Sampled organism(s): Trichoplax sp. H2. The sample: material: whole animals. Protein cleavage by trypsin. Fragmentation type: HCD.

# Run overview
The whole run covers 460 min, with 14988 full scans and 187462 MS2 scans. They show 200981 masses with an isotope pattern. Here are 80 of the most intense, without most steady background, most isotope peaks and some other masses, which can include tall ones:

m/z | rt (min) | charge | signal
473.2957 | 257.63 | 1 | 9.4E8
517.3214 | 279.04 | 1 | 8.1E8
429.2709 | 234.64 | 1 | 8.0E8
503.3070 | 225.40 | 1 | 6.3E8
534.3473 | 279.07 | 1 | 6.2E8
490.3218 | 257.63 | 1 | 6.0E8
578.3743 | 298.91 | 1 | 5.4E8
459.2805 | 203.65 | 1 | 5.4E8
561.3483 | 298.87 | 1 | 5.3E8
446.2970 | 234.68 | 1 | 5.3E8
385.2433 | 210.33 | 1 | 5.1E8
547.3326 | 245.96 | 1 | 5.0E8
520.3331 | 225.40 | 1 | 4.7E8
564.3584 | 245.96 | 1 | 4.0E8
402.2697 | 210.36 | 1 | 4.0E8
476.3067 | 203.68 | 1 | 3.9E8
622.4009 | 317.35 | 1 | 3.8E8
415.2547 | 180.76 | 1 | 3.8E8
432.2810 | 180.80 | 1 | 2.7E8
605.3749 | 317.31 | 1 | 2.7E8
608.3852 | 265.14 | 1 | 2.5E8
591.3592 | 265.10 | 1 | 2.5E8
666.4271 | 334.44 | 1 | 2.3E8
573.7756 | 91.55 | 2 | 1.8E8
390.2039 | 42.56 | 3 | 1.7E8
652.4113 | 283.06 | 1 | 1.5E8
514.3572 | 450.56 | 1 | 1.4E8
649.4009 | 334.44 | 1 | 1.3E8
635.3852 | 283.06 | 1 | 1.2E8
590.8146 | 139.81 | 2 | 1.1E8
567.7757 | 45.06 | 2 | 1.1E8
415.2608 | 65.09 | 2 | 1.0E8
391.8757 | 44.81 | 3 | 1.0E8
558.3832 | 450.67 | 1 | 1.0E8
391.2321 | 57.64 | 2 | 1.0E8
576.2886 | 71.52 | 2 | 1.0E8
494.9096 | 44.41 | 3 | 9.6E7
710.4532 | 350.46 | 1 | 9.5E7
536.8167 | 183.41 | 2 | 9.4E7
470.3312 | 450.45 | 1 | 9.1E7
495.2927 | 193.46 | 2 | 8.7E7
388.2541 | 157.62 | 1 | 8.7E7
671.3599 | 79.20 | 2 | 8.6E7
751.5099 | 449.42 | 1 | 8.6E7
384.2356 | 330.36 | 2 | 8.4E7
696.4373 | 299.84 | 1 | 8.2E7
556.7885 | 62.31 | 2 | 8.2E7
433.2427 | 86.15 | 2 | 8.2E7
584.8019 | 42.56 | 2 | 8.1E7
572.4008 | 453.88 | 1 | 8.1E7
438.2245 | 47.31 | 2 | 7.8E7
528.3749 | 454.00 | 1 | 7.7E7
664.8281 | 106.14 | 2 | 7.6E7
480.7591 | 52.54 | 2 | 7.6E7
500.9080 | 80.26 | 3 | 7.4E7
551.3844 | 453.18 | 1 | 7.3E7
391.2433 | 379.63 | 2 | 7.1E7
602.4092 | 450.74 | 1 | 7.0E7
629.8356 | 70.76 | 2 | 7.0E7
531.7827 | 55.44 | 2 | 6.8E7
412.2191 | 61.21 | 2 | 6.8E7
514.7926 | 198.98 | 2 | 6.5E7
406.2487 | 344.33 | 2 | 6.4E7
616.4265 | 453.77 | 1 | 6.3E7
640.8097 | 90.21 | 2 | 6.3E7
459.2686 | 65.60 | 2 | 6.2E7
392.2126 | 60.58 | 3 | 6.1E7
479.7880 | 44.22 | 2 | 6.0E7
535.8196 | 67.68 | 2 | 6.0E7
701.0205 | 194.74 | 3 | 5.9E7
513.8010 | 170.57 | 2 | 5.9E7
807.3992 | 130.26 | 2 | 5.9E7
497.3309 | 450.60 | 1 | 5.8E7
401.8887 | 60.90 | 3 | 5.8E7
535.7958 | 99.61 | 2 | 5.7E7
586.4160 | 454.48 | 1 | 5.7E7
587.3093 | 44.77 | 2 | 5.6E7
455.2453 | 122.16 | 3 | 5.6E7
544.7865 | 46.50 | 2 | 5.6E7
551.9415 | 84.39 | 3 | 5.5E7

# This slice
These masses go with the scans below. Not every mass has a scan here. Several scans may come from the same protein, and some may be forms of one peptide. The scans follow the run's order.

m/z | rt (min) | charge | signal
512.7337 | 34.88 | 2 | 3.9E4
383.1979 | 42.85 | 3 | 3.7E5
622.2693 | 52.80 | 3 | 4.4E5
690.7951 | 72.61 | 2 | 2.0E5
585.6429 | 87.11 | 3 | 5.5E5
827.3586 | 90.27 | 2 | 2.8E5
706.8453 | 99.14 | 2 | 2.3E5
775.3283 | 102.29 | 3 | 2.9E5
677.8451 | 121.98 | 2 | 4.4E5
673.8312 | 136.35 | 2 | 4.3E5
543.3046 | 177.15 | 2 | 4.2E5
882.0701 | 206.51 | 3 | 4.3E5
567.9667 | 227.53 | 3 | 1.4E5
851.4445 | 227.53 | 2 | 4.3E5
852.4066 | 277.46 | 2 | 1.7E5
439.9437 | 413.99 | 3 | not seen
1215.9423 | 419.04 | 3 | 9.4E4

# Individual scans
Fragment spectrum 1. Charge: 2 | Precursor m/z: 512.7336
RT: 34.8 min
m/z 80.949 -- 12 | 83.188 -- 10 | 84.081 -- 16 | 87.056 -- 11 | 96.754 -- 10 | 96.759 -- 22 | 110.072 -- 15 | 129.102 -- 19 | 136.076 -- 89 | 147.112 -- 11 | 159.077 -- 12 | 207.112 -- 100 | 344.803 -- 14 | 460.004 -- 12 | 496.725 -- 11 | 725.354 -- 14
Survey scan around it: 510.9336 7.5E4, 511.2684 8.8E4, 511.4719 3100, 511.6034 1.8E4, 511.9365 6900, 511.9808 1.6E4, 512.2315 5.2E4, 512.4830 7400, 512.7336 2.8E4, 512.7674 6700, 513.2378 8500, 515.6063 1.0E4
Interpreted peaks: 84.081 (immonium K-NH3) | 129.102 (y1-H2O+) | 147.112 (y1+)
Proposed peptides:
1) KM(ox)QEEESK (possible, 55%)
Protein: TNFR-Cys domain-containing protein (TRIADDRAFT_51343, B3RIJ8, Trichoplax adhaerens), if the peptide is right

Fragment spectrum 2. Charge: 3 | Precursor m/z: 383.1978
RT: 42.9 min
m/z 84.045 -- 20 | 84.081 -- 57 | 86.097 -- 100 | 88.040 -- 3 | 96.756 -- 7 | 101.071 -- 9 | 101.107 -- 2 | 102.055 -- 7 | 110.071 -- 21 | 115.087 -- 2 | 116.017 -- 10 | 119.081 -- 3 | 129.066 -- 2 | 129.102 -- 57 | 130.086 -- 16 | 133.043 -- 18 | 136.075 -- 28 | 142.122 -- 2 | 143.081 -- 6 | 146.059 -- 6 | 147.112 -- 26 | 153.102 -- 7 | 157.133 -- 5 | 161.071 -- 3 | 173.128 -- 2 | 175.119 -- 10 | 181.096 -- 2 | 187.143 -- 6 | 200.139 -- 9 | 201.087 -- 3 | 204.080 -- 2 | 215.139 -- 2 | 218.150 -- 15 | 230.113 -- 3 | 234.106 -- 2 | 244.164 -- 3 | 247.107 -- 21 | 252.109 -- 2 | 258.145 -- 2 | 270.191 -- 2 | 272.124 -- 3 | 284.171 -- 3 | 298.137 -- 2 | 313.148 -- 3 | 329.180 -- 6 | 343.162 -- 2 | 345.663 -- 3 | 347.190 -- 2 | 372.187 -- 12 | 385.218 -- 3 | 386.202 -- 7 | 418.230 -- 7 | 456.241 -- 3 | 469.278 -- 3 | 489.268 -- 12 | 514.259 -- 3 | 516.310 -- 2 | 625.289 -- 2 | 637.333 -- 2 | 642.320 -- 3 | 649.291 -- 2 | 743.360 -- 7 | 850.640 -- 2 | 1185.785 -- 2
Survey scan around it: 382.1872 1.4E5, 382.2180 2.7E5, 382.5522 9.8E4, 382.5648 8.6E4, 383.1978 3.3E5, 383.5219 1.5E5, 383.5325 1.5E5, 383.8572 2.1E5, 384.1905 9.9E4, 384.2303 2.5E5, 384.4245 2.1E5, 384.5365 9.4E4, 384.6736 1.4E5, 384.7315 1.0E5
Interpreted peaks: 84.045 (immonium E-H2O) | 84.081 (immonium K-NH3) | 86.097 (immonium L/I) | 88.040 (immonium D) | 101.107 (immonium K) | 102.055 (immonium E) | 129.102 (y1-H2O+) | 130.086 (y1-NH3+) | 133.043 (immonium C(cam)) | 147.112 (y1+) | 200.139 (b2+) | 218.150 (y2+) | 272.124 (int(AAE)) | 329.180 (y3-H2O+) | 343.162 (int(AAEA)) | 347.190 (y3+) | 386.202 (b4+) | 418.230 (y4+) | 489.268 (y5+) | 649.291 (y6+)
Proposed peptides:
1) AKADLC(cam)AAEAK (confident, 99%)
Protein: TNFR-Cys domain-containing protein (TRIADDRAFT_51343, B3RIJ8, Trichoplax adhaerens)

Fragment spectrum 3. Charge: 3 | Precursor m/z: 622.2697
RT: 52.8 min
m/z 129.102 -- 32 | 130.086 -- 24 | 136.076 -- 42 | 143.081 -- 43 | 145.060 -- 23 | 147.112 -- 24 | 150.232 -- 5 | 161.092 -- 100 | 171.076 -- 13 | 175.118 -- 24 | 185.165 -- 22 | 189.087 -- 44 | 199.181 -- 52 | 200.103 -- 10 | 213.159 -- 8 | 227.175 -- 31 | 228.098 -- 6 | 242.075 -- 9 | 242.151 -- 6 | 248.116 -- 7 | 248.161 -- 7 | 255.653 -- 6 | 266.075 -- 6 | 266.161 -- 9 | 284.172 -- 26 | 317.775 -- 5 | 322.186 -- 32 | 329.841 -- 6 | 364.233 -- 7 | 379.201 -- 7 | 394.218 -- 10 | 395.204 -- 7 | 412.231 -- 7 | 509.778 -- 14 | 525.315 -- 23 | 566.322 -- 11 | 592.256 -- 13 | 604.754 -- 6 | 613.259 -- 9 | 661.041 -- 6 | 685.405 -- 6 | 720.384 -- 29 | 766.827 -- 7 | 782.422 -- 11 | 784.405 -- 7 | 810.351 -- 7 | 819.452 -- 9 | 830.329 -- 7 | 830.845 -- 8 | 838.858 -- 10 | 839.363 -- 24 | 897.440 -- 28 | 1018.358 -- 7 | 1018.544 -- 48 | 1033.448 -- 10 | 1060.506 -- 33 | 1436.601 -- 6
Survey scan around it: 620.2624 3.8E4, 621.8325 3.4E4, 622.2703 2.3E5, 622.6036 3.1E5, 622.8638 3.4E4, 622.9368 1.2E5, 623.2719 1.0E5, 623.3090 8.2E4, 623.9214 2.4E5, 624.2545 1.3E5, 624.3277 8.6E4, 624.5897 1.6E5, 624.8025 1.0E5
Interpreted peaks: 129.102 (y1-H2O+) | 130.086 (y1-NH3+) | 136.076 (immonium Y) | 145.060 (int(SG)) | 147.112 (y1+) | 161.092 (a2+) | 171.076 (b2-H2O+) | 189.087 (b2+) | 228.098 (b3-H2O+) | 242.151 (int(QL)) | 266.161 (y2-H2O+) | 284.172 (y2+) | 394.218 (y3-H2O+) | 395.204 (y3-NH3+) | 412.231 (y3+) | 525.315 (y4+) | 766.827 (y12++) | 782.422 (y6+) | 810.351 (y13++) | 838.858 (y14++) | 897.440 (y7+) | 1060.506 (y8+)
Proposed peptides:
1) TSGSDDNQYDEQLQHK (confident, 99%)
Protein: TNFR-Cys domain-containing protein (TRIADDRAFT_51343, B3RIJ8, Trichoplax adhaerens)

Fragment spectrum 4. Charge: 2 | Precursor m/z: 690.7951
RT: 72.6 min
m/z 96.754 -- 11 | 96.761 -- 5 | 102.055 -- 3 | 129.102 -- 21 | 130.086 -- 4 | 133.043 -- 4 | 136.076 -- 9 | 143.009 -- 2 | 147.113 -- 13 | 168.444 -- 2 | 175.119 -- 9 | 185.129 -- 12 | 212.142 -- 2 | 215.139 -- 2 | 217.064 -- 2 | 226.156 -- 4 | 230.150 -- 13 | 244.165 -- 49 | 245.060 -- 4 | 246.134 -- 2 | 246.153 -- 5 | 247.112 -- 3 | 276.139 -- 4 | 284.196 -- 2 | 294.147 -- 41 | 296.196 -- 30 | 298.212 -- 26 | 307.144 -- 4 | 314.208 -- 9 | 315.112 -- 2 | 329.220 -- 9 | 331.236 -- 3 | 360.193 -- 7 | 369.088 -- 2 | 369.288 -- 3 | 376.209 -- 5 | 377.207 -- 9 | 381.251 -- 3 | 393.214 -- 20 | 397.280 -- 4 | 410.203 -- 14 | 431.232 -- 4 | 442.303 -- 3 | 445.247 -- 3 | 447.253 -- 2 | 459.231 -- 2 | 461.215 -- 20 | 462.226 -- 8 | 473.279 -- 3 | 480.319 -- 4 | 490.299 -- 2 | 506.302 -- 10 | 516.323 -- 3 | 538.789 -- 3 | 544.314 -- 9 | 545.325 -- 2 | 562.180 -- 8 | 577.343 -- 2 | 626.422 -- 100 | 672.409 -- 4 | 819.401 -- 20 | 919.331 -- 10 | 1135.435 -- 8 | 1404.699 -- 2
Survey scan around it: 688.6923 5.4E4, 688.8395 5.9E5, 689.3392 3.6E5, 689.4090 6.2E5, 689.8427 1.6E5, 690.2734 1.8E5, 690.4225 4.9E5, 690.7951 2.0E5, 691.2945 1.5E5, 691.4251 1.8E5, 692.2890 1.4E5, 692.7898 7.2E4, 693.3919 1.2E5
Interpreted peaks: no assignments
Proposed peptides: no peptide assigned

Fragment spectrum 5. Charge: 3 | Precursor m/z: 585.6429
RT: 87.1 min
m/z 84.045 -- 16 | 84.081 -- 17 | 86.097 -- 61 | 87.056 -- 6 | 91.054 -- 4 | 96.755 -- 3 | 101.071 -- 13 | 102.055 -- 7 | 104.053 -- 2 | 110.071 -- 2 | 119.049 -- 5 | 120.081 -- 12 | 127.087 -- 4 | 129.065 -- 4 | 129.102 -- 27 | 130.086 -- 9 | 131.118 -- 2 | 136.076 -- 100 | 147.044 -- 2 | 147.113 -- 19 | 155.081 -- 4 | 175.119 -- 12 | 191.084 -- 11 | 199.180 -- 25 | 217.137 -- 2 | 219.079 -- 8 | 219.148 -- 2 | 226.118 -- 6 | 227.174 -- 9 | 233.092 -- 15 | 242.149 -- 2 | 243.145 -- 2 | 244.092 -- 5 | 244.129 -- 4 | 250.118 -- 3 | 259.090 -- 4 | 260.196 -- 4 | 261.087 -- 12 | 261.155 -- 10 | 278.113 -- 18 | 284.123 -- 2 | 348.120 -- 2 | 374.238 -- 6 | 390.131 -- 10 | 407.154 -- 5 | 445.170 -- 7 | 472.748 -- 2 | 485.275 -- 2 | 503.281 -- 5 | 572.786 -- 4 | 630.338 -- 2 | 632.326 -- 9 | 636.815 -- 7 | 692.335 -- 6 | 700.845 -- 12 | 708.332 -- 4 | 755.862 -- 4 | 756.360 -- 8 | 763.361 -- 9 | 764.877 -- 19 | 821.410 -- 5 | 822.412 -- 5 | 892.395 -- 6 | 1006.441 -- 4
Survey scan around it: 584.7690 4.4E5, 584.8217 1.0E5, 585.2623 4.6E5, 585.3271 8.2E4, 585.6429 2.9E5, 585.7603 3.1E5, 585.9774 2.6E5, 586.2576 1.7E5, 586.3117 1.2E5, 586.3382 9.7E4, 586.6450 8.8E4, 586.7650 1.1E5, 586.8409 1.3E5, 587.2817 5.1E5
Interpreted peaks: 84.045 (immonium E-H2O) | 86.097 (immonium L/I) | 87.056 (immonium N) | 101.071 (immonium Q) | 102.055 (immonium E) | 175.119 (y1+) | 199.180 (a2+) | 227.174 (b2+) | 472.748 (y8++) | 572.786 (y10++) | 636.815 (y11++) | 692.335 (y12-NH3++) | 700.845 (y12++) | 755.862 (y13-H2O++) | 756.360 (y13-NH3++) | 764.877 (y13++) | 821.410 (y14++)
Proposed peptides:
1) LLQQQAEADRLNAER (confident, 99%)
Protein: TNFR-Cys domain-containing protein (TRIADDRAFT_51343, B3RIJ8, Trichoplax adhaerens)
Likely co-fragmented peptide: YNEMEELNK/2 at m/z 585.26, with 147.113 (y1+) | 261.155 (y2+) | 278.113 (b2+) | 374.238 (y3+) | 407.154 (b3+) | 503.281 (y4+) | 632.326 (y5+) | 763.361 (y6+) | 1006.441 (y8+)

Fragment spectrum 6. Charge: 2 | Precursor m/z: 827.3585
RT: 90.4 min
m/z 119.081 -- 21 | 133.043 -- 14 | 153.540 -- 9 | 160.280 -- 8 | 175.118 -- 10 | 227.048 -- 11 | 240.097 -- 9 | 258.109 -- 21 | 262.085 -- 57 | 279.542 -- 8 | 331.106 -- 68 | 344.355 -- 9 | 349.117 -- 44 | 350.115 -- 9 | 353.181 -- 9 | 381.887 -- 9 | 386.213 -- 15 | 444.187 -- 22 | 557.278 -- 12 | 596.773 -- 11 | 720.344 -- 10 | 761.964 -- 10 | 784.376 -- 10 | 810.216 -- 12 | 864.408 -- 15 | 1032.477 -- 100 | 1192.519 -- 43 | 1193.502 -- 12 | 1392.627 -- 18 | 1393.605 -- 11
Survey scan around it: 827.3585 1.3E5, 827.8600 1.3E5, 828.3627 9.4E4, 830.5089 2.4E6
Interpreted peaks: 133.043 (immonium C(cam)) | 175.118 (y1+) | 262.085 (b2+) | 331.106 (b3-H2O+) | 349.117 (b3+) | 386.213 (y3+) | 444.187 (b4-H2O+) | 557.278 (y5+) | 720.344 (y6+) | 1032.477 (y10+) | 1192.519 (y11+) | 1392.627 (y13+)
Proposed peptides:
1) TC(cam)SIC(cam)PAGSYGNPNR (confident, 99%)
Protein: TNFR-Cys domain-containing protein (TRIADDRAFT_51343, B3RIJ8, Trichoplax adhaerens)

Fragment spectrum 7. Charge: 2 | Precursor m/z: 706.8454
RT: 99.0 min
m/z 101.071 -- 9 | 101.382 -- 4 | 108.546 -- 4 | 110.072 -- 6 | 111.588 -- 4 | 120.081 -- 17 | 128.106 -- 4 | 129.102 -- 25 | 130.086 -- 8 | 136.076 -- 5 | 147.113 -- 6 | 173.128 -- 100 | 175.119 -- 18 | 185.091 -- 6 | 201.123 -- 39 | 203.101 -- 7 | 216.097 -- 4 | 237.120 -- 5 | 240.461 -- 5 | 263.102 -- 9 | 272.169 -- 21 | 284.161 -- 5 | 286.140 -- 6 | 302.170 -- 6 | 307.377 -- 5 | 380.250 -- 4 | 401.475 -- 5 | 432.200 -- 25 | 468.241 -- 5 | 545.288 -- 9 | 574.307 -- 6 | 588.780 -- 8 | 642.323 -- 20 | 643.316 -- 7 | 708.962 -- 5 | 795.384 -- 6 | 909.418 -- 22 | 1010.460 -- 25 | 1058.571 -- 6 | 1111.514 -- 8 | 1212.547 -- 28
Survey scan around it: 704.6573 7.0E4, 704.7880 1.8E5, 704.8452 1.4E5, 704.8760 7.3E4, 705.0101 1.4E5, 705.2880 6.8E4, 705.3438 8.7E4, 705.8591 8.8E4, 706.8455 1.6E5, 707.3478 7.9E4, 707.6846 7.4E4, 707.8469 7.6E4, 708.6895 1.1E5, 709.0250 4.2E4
Interpreted peaks: 136.076 (immonium Y) | 173.128 (a2+) | 175.119 (y1+) | 185.091 (int(TT-H2O)) | 201.123 (b2+) | 203.101 (int(TT)) | 216.097 (int(TN)) | 272.169 (y2+) | 284.161 (b3-H2O+) | 302.170 (b3+) | 432.200 (y3+) | 545.288 (y4+) | 795.384 (y6+) | 909.418 (y7+) | 1010.460 (y8+) | 1111.514 (y9+) | 1212.547 (y10+)
Proposed peptides:
1) TVTTTNSYIC(cam)PR (confident, 99%)
Protein: TNFR-Cys domain-containing protein (TRIADDRAFT_51343, B3RIJ8, Trichoplax adhaerens)

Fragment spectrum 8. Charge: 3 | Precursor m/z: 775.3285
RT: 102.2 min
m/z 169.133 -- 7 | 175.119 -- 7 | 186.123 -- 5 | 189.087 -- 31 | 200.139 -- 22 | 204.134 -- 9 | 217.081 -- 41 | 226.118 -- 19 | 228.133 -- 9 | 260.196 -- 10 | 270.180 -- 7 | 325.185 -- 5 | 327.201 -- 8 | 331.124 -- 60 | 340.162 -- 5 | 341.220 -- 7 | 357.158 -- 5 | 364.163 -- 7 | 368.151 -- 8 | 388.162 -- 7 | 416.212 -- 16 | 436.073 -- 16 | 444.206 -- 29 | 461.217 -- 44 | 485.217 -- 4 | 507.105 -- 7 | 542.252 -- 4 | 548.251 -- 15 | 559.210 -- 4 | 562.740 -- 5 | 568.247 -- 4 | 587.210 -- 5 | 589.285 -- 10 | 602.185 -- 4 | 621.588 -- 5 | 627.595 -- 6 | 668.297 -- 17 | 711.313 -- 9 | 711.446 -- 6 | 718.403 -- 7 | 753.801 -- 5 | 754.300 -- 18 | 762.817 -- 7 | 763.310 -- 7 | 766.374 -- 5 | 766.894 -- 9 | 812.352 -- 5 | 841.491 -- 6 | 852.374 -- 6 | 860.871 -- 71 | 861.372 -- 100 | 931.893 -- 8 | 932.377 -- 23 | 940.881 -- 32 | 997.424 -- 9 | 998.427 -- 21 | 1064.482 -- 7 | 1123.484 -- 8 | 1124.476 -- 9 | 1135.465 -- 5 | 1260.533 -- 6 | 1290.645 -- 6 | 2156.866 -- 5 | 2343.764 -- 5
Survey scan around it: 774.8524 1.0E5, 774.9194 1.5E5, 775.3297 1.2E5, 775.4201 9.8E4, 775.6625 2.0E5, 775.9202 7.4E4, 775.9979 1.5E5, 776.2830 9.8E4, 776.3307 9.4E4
Interpreted peaks: 186.123 (y2-H2O+) | 189.087 (a2+) | 200.139 (int(NL-CO)) | 204.134 (y2+) | 217.081 (b2+) | 228.133 (int(NL)) | 325.185 (int(PVQ)) | 331.124 (b3+) | 357.158 (int(C(cam)PV)) | 364.163 (y3+) | 388.162 (int(NLC(cam))) | 416.212 (a4+) | 444.206 (b4+) | 461.217 (y4+) | 485.217 (int(NLC(cam)P)) | 548.251 (y5+) | 568.247 (y10++) | 587.210 (b5-NH3+) | 711.313 (y6+) | 753.801 (y13-H2O++) | 754.300 (y13-NH3++) | 762.817 (y13++) | 812.352 (y14++) | 852.374 (y15-NH3++) | 860.871 (y15++) | 861.372 (y15++ 13C) | 931.893 (y16-H2O++) | 932.377 (b16++) | 940.881 (y16++) | 997.424 (y17++) | 998.427 (y9+) | 1135.465 (y10+)
Proposed peptides:
1) SENLC(cam)PVQC(cam)THGTEYSPC(cam)GK (confident, 99%)
Protein: VWFD domain-containing protein (TRIADDRAFT_21952, B3RQT5, Trichoplax adhaerens)

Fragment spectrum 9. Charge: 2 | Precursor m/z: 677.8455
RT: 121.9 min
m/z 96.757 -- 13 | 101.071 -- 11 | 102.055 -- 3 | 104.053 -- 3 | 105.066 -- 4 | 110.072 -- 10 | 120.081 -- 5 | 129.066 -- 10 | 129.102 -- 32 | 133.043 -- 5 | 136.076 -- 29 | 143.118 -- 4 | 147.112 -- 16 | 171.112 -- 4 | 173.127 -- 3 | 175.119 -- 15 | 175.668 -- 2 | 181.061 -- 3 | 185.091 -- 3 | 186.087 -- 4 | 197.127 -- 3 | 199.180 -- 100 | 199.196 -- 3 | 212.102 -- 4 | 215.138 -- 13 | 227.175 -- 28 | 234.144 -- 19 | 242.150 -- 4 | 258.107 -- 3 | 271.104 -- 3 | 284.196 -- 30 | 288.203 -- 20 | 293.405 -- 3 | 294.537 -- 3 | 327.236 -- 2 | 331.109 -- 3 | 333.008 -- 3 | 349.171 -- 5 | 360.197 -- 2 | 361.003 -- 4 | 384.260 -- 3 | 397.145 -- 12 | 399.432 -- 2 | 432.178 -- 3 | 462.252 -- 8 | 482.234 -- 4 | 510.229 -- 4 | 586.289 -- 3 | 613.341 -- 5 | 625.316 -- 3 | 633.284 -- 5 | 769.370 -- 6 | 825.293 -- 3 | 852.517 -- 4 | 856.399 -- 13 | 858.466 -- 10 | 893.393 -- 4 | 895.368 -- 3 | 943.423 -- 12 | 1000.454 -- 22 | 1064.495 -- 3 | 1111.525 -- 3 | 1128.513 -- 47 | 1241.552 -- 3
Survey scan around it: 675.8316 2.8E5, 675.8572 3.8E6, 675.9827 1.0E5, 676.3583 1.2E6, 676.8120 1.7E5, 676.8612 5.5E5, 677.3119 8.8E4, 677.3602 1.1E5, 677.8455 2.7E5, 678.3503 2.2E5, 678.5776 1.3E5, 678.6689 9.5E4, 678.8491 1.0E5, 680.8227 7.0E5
Interpreted peaks: 101.071 (int(GA-CO)) | 129.066 (int(GA)) | 129.102 (y1-H2O+) | 136.076 (immonium Y) | 143.118 (int(LG-CO)) | 147.112 (y1+) | 171.112 (int(LG)) | 186.087 (int(GAG)) | 199.180 (a2+) | 227.175 (b2+) | 234.144 (y2+) | 242.150 (int(LGA)) | 284.196 (b3+) | 349.171 (y3+) | 462.252 (y4+) | 625.316 (y5+) | 769.370 (y7+) | 856.399 (y8+) | 1000.454 (y10+) | 1128.513 (y12+)
Proposed peptides:
1) ILGAGSSGSYIDSK (confident, 99%)
Protein: TNFR-Cys domain-containing protein (TRIADDRAFT_51343, B3RIJ8, Trichoplax adhaerens)

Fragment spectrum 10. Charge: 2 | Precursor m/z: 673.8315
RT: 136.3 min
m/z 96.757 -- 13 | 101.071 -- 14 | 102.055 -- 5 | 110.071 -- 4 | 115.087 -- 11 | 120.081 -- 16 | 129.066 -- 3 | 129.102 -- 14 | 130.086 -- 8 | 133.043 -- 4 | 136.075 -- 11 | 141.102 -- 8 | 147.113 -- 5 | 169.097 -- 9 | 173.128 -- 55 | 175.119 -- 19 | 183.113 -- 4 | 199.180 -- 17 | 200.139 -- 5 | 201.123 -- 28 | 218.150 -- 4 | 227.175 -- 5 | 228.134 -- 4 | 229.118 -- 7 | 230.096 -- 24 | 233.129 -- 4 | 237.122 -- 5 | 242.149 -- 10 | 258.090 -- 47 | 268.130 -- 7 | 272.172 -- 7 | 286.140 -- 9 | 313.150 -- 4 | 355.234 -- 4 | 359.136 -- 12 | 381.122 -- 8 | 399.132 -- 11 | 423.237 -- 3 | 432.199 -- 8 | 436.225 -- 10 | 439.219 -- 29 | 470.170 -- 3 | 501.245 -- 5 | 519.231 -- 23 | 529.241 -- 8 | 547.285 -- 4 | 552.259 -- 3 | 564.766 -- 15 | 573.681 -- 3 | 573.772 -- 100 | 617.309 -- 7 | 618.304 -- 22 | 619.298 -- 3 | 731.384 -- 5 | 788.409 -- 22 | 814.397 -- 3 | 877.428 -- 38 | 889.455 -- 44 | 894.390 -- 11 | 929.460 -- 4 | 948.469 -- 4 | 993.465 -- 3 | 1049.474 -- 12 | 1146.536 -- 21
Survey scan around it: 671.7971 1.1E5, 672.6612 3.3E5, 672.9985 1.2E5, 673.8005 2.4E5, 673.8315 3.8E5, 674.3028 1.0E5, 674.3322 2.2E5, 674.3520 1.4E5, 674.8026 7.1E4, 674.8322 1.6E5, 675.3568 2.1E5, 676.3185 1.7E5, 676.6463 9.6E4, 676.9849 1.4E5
Interpreted peaks: 133.043 (immonium C(cam)) | 173.128 (a2+) | 175.119 (y1+) | 183.113 (b2-H2O+) | 201.123 (b2+) | 230.096 (int(PC(cam)-CO)) | 258.090 (int(PC(cam))) | 272.172 (y2+) | 359.136 (int(PC(cam)T)) | 432.199 (y3+) | 436.225 (y8-H2O++) | 519.231 (y4+) | 529.241 (int(PC(cam)TGL)) | 564.766 (y10-H2O++) | 573.772 (y10++) | 618.304 (y5+) | 731.384 (y6+) | 788.409 (y7+) | 889.455 (y8+) | 1049.474 (y9+) | 1146.536 (y10+)
Proposed peptides:
1) SIPC(cam)TGLVSC(cam)PR (confident, 99%)
Protein: VWFD domain-containing protein (TRIADDRAFT_21952, B3RQT5, Trichoplax adhaerens)

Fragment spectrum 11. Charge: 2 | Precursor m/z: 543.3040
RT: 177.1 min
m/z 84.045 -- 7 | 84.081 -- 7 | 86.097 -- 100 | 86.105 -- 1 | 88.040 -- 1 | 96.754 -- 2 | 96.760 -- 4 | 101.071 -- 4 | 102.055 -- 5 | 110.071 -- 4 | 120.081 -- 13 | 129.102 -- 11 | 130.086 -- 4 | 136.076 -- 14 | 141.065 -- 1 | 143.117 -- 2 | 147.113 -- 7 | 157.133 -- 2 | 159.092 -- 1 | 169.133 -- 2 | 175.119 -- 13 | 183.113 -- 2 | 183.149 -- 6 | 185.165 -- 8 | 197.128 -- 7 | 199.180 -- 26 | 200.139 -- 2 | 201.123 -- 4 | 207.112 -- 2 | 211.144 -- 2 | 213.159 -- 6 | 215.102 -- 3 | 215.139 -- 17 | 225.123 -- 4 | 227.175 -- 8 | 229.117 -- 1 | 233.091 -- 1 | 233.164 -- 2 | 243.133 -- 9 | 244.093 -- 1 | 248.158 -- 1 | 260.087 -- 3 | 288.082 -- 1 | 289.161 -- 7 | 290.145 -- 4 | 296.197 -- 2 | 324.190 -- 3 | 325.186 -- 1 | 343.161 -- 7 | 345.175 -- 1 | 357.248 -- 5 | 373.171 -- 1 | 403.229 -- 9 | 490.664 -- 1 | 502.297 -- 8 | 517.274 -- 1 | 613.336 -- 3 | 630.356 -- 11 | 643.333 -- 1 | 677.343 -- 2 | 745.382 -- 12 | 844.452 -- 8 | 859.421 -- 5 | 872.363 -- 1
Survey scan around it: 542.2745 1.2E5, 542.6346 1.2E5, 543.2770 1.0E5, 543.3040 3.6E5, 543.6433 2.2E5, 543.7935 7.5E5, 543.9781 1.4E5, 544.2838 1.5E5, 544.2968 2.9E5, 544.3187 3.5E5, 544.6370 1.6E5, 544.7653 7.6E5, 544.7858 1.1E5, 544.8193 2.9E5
Interpreted peaks: 86.097 (immonium L/I) | 88.040 (immonium D) | 175.119 (y1+) | 199.180 (a2+) | 201.123 (int(DL-CO)) | 227.175 (b2+) | 229.117 (int(DL)) | 289.161 (y2+) | 324.190 (b3-NH3+) | 343.161 (int(LND)) | 517.274 (y4+) | 630.356 (y5+) | 745.382 (y6+) | 859.421 (y7+)
Proposed peptides:
1) LLNDLIDNR (probable, 90%)
Protein: TNFR-Cys domain-containing protein (TRIADDRAFT_51343, B3RIJ8, Trichoplax adhaerens)

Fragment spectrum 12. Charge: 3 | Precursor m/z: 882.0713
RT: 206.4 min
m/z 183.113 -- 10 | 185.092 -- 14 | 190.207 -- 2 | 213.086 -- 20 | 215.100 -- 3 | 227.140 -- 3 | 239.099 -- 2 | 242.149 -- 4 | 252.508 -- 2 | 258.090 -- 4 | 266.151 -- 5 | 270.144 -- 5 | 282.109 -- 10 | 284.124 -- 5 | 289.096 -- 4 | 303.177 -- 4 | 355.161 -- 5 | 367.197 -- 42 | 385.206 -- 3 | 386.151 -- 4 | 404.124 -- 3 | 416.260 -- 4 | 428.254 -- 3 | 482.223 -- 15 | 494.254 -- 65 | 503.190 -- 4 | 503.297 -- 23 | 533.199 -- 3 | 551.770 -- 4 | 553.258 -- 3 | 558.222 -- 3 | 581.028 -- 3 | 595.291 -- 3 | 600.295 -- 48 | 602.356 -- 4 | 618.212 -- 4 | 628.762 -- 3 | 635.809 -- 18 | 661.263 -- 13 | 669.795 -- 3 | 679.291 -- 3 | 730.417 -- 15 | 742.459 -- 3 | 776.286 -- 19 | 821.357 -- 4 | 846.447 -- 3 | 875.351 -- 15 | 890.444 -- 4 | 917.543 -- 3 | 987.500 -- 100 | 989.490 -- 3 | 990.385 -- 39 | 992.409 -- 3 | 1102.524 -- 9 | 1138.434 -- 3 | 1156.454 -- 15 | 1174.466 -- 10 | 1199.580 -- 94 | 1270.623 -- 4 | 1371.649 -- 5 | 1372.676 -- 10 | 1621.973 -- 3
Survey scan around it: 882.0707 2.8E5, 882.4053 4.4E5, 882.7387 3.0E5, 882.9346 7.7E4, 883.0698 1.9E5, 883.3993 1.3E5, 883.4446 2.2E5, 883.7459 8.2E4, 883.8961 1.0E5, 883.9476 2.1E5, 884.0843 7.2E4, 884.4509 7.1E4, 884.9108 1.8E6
Interpreted peaks: 185.092 (int(PS)) | 213.086 (int(DP)) | 215.100 (b2+) | 242.149 (int(LQ)) | 258.090 (int(PC(cam))) | 270.144 (int(TAP)) | 284.124 (b3-H2O+) | 289.096 (int(C(cam)Q)) | 303.177 (y2+) | 355.161 (b4-H2O+) | 385.206 (int(PSVT)) | 386.151 (int(PC(cam)Q)) | 404.124 (int(C(cam)QD)) | 416.260 (y3+) | 494.254 (y8++) | 503.190 (int(C(cam)QDV)) | 503.297 (y4+) | 533.199 (b5+) | 551.770 (y9++) | 600.295 (y10++) | 602.356 (y5+) | 635.809 (y11++) | 661.263 (b6+) | 730.417 (y6+) | 776.286 (b7+) | 875.351 (b8+) | 890.444 (y7+) | 987.500 (y8+) | 990.385 (b9+) | 1102.524 (y9+) | 1156.454 (b11-H2O+) | 1174.466 (b11+) | 1199.580 (y10+) | 1270.623 (y11+) | 1371.649 (y12+)
Proposed peptides:
1) VDSAC(cam)QDVDPSVTAPDPC(cam)QVSLQR (confident, 99%)
Protein: VWFD domain-containing protein (TRIADDRAFT_21952, B3RQT5, Trichoplax adhaerens)

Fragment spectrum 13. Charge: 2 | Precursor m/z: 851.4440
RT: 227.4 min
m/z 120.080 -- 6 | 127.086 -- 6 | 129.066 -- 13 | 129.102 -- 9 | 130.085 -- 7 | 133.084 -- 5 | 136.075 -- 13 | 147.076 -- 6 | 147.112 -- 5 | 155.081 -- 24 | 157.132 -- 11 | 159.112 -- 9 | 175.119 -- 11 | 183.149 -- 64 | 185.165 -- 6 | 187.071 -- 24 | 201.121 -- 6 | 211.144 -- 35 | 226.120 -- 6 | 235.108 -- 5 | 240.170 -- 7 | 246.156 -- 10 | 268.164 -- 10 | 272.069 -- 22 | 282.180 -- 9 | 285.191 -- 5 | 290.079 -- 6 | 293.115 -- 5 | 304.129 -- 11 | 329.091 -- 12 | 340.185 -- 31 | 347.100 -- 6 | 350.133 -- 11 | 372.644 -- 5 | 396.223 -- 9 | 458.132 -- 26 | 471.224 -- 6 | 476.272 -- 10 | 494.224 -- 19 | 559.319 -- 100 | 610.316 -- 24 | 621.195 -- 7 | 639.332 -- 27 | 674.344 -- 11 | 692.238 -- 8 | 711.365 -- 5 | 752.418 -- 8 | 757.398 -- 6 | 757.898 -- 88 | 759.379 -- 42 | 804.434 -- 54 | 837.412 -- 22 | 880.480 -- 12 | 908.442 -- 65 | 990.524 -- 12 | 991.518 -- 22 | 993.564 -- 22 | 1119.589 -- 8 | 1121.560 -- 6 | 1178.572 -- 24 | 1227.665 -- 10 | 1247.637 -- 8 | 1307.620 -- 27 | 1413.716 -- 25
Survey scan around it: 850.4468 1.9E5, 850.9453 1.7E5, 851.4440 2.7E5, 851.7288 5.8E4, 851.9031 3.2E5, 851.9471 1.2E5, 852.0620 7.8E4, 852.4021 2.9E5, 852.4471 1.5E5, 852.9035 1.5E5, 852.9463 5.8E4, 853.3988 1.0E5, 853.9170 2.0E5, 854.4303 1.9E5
Interpreted peaks: 136.075 (immonium Y) | 157.132 (a2+) | 175.119 (y1+) | 282.180 (b3+) | 340.185 (int(PIE)) | 350.133 (int(AYD)) | 559.319 (y5+) | 610.316 (int(PIEGNV)) | 674.344 (y6+) | 759.379 (y14++) | 837.412 (y7+) | 908.442 (y8+) | 1121.560 (y10+) | 1178.572 (y11+) | 1307.620 (y12+)
Proposed peptides:
1) ALPIEGNVAYDPISSR (confident, 99%)
Protein: TNFR-Cys domain-containing protein (TRIADDRAFT_51343, B3RIJ8, Trichoplax adhaerens)

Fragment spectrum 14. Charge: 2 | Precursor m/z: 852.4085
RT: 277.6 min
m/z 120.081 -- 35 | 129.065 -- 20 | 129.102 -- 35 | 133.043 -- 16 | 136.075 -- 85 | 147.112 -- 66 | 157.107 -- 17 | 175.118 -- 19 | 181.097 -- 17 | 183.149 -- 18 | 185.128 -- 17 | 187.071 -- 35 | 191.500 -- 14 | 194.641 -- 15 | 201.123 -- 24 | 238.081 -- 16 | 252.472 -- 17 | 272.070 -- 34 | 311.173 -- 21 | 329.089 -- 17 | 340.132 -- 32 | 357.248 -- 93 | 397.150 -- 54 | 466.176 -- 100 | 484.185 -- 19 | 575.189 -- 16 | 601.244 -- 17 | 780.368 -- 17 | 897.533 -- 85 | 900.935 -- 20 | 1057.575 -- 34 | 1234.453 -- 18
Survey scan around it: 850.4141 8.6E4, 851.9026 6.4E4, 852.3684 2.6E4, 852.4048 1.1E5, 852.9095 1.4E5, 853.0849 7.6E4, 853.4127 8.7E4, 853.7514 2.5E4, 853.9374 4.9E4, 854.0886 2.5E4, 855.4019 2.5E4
Interpreted peaks: 129.065 (int(AG)) | 129.102 (y1-H2O+) | 133.043 (immonium C(cam)) | 136.075 (immonium Y) | 147.112 (y1+) | 340.132 (b3+) | 357.248 (y3+) | 397.150 (b4+) | 466.176 (b5-H2O+) | 484.185 (b5+) | 897.533 (y9+) | 1057.575 (y10+)
Proposed peptides:
1) C(pyrocam)PVGSYC(cam)PAGTTLPIK (possible, 40%)
Protein: TNFR-Cys domain-containing protein (TRIADDRAFT_51343, B3RIJ8, Trichoplax adhaerens), if the peptide is right

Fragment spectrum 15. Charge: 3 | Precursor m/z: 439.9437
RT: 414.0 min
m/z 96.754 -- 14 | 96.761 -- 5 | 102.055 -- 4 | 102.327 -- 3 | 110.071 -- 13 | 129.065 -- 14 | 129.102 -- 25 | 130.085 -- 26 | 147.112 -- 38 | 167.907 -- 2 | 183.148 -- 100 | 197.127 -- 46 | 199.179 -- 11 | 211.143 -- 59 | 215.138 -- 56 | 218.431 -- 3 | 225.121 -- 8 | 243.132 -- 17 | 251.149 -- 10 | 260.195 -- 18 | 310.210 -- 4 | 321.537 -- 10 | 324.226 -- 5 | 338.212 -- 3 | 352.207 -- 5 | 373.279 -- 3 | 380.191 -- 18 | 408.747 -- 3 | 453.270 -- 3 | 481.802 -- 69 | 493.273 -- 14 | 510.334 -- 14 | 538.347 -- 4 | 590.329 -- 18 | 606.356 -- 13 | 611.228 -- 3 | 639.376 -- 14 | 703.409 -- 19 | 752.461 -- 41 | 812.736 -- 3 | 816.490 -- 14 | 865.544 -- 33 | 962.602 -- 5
Interpreted peaks: 102.055 (a1+) | 110.071 (immonium H) | 129.102 (y1-H2O+) | 130.085 (y1-NH3+) | 147.112 (y1+) | 183.148 (int(IP-CO)) | 211.143 (int(IP)) | 215.138 (a2+) | 225.121 (b2-H2O+) | 243.132 (b2+) | 251.149 (int(HL)) | 260.195 (y2+) | 321.537 (y8+++) | 324.226 (int(IIP)) | 373.279 (y3+) | 380.191 (int(LEH)) | 453.270 (b4+) | 481.802 (y8++) | 493.273 (int(LLEH)) | 510.334 (y4+) | 538.347 (y9++) | 590.329 (int(PLLEH)) | 639.376 (y5+) | 703.409 (int(PLLEHL)) | 752.461 (y6+) | 865.544 (y7+) | 962.602 (y8+)
Proposed peptides:
1) EIIPLLEHLIK (confident, 99%)
Protein: TNFR-Cys domain-containing protein (TRIADDRAFT_51343, B3RIJ8, Trichoplax adhaerens)

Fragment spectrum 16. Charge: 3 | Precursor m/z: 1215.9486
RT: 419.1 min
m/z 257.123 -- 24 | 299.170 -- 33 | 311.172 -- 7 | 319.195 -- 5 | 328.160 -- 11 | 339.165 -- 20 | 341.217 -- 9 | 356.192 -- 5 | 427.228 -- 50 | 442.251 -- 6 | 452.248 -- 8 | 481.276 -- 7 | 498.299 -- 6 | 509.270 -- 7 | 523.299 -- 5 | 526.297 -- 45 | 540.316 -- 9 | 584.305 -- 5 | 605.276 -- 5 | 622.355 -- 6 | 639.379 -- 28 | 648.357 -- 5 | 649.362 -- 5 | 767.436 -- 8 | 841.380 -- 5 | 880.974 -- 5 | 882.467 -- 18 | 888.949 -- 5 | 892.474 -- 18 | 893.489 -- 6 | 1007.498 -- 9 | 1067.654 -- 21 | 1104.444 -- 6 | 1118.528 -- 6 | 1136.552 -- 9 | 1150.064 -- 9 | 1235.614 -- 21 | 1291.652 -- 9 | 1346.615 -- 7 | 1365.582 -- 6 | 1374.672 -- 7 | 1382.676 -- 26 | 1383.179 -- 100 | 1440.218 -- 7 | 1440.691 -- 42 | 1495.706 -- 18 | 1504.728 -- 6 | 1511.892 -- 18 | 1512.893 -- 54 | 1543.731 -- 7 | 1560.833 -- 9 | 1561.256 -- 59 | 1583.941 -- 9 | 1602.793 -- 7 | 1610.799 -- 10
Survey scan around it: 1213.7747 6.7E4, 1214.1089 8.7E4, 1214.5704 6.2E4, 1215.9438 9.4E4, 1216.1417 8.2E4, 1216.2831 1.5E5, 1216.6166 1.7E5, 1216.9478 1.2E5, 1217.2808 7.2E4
Interpreted peaks: 299.170 (b3+) | 319.195 (y3+) | 328.160 (int(AQQ)) | 341.217 (int(QVL)) | 356.192 (int(QQV)) | 427.228 (b4+) | 498.299 (a5+) | 509.270 (b5-NH3+) | 526.297 (b5+) | 622.355 (b6-NH3+) | 639.379 (b6+) | 648.357 (y6+) | 767.436 (b7+) | 882.467 (b8+) | 892.474 (y8+) | 1007.498 (y9+) | 1118.528 (y10-H2O+) | 1136.552 (y10+) | 1235.614 (y11+) | 1382.676 (y25++) | 1495.706 (y27-NH3++)
Proposed peptides:
1) VAQQVLQDPSFNDVVDDDKALIVEDIMSELATK (probable, 90%)
Protein: TNFR-Cys domain-containing protein (TRIADDRAFT_51343, B3RIJ8, Trichoplax adhaerens)

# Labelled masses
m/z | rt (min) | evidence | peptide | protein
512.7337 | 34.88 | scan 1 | KM(ox)QEEESK (uncertain) | TNFR-Cys domain-containing protein (B3RIJ8), if the peptide is right
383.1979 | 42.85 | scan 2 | AKADLC(cam)AAEAK | TNFR-Cys domain-containing protein (B3RIJ8)
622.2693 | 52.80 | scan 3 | TSGSDDNQYDEQLQHK | TNFR-Cys domain-containing protein (B3RIJ8)
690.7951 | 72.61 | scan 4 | unassigned | -
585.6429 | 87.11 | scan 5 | LLQQQAEADRLNAER | TNFR-Cys domain-containing protein (B3RIJ8)
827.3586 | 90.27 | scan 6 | TC(cam)SIC(cam)PAGSYGNPNR | TNFR-Cys domain-containing protein (B3RIJ8)
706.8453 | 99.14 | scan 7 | TVTTTNSYIC(cam)PR | TNFR-Cys domain-containing protein (B3RIJ8)
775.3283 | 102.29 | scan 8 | SENLC(cam)PVQC(cam)THGTEYSPC(cam)GK | VWFD domain-containing protein (B3RQT5)
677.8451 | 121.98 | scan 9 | ILGAGSSGSYIDSK | TNFR-Cys domain-containing protein (B3RIJ8)
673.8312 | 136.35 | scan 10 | SIPC(cam)TGLVSC(cam)PR | VWFD domain-containing protein (B3RQT5)
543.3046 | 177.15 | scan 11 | LLNDLIDNR | TNFR-Cys domain-containing protein (B3RIJ8)
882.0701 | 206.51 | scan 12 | VDSAC(cam)QDVDPSVTAPDPC(cam)QVSLQR | VWFD domain-containing protein (B3RQT5)
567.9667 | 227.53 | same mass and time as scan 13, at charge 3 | ALPIEGNVAYDPISSR | TNFR-Cys domain-containing protein (B3RIJ8)
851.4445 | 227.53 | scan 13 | ALPIEGNVAYDPISSR | TNFR-Cys domain-containing protein (B3RIJ8)
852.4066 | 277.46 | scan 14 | C(pyrocam)PVGSYC(cam)PAGTTLPIK (only a guess) | TNFR-Cys domain-containing protein (B3RIJ8), if the peptide is right
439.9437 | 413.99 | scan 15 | EIIPLLEHLIK | TNFR-Cys domain-containing protein (B3RIJ8)
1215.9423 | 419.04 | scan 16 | VAQQVLQDPSFNDVVDDDKALIVEDIMSELATK | TNFR-Cys domain-containing protein (B3RIJ8)

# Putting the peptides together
- Scans 2, 3, 5, 6, 7, 9, 11, 13, 15 and 16: 10 peptides of TNFR-Cys domain-containing protein (TRIADDRAFT_51343, B3RIJ8, Trichoplax adhaerens). These scans cover residues 5119-5133, 5161-5172, 5804-5828, 5932-5947, 6353-6363, 6396-6406, 6823-6855, 7056-7070 and 7515-7528 of its 7662 residues. Scans 1 and 14 may belong here too.
- Scans 8, 10 and 12: 3 peptides of VWFD domain-containing protein (TRIADDRAFT_21952, B3RQT5, Trichoplax adhaerens). These scans cover residues 42-53, 522-545 and 1065-1084 of its 1118 residues.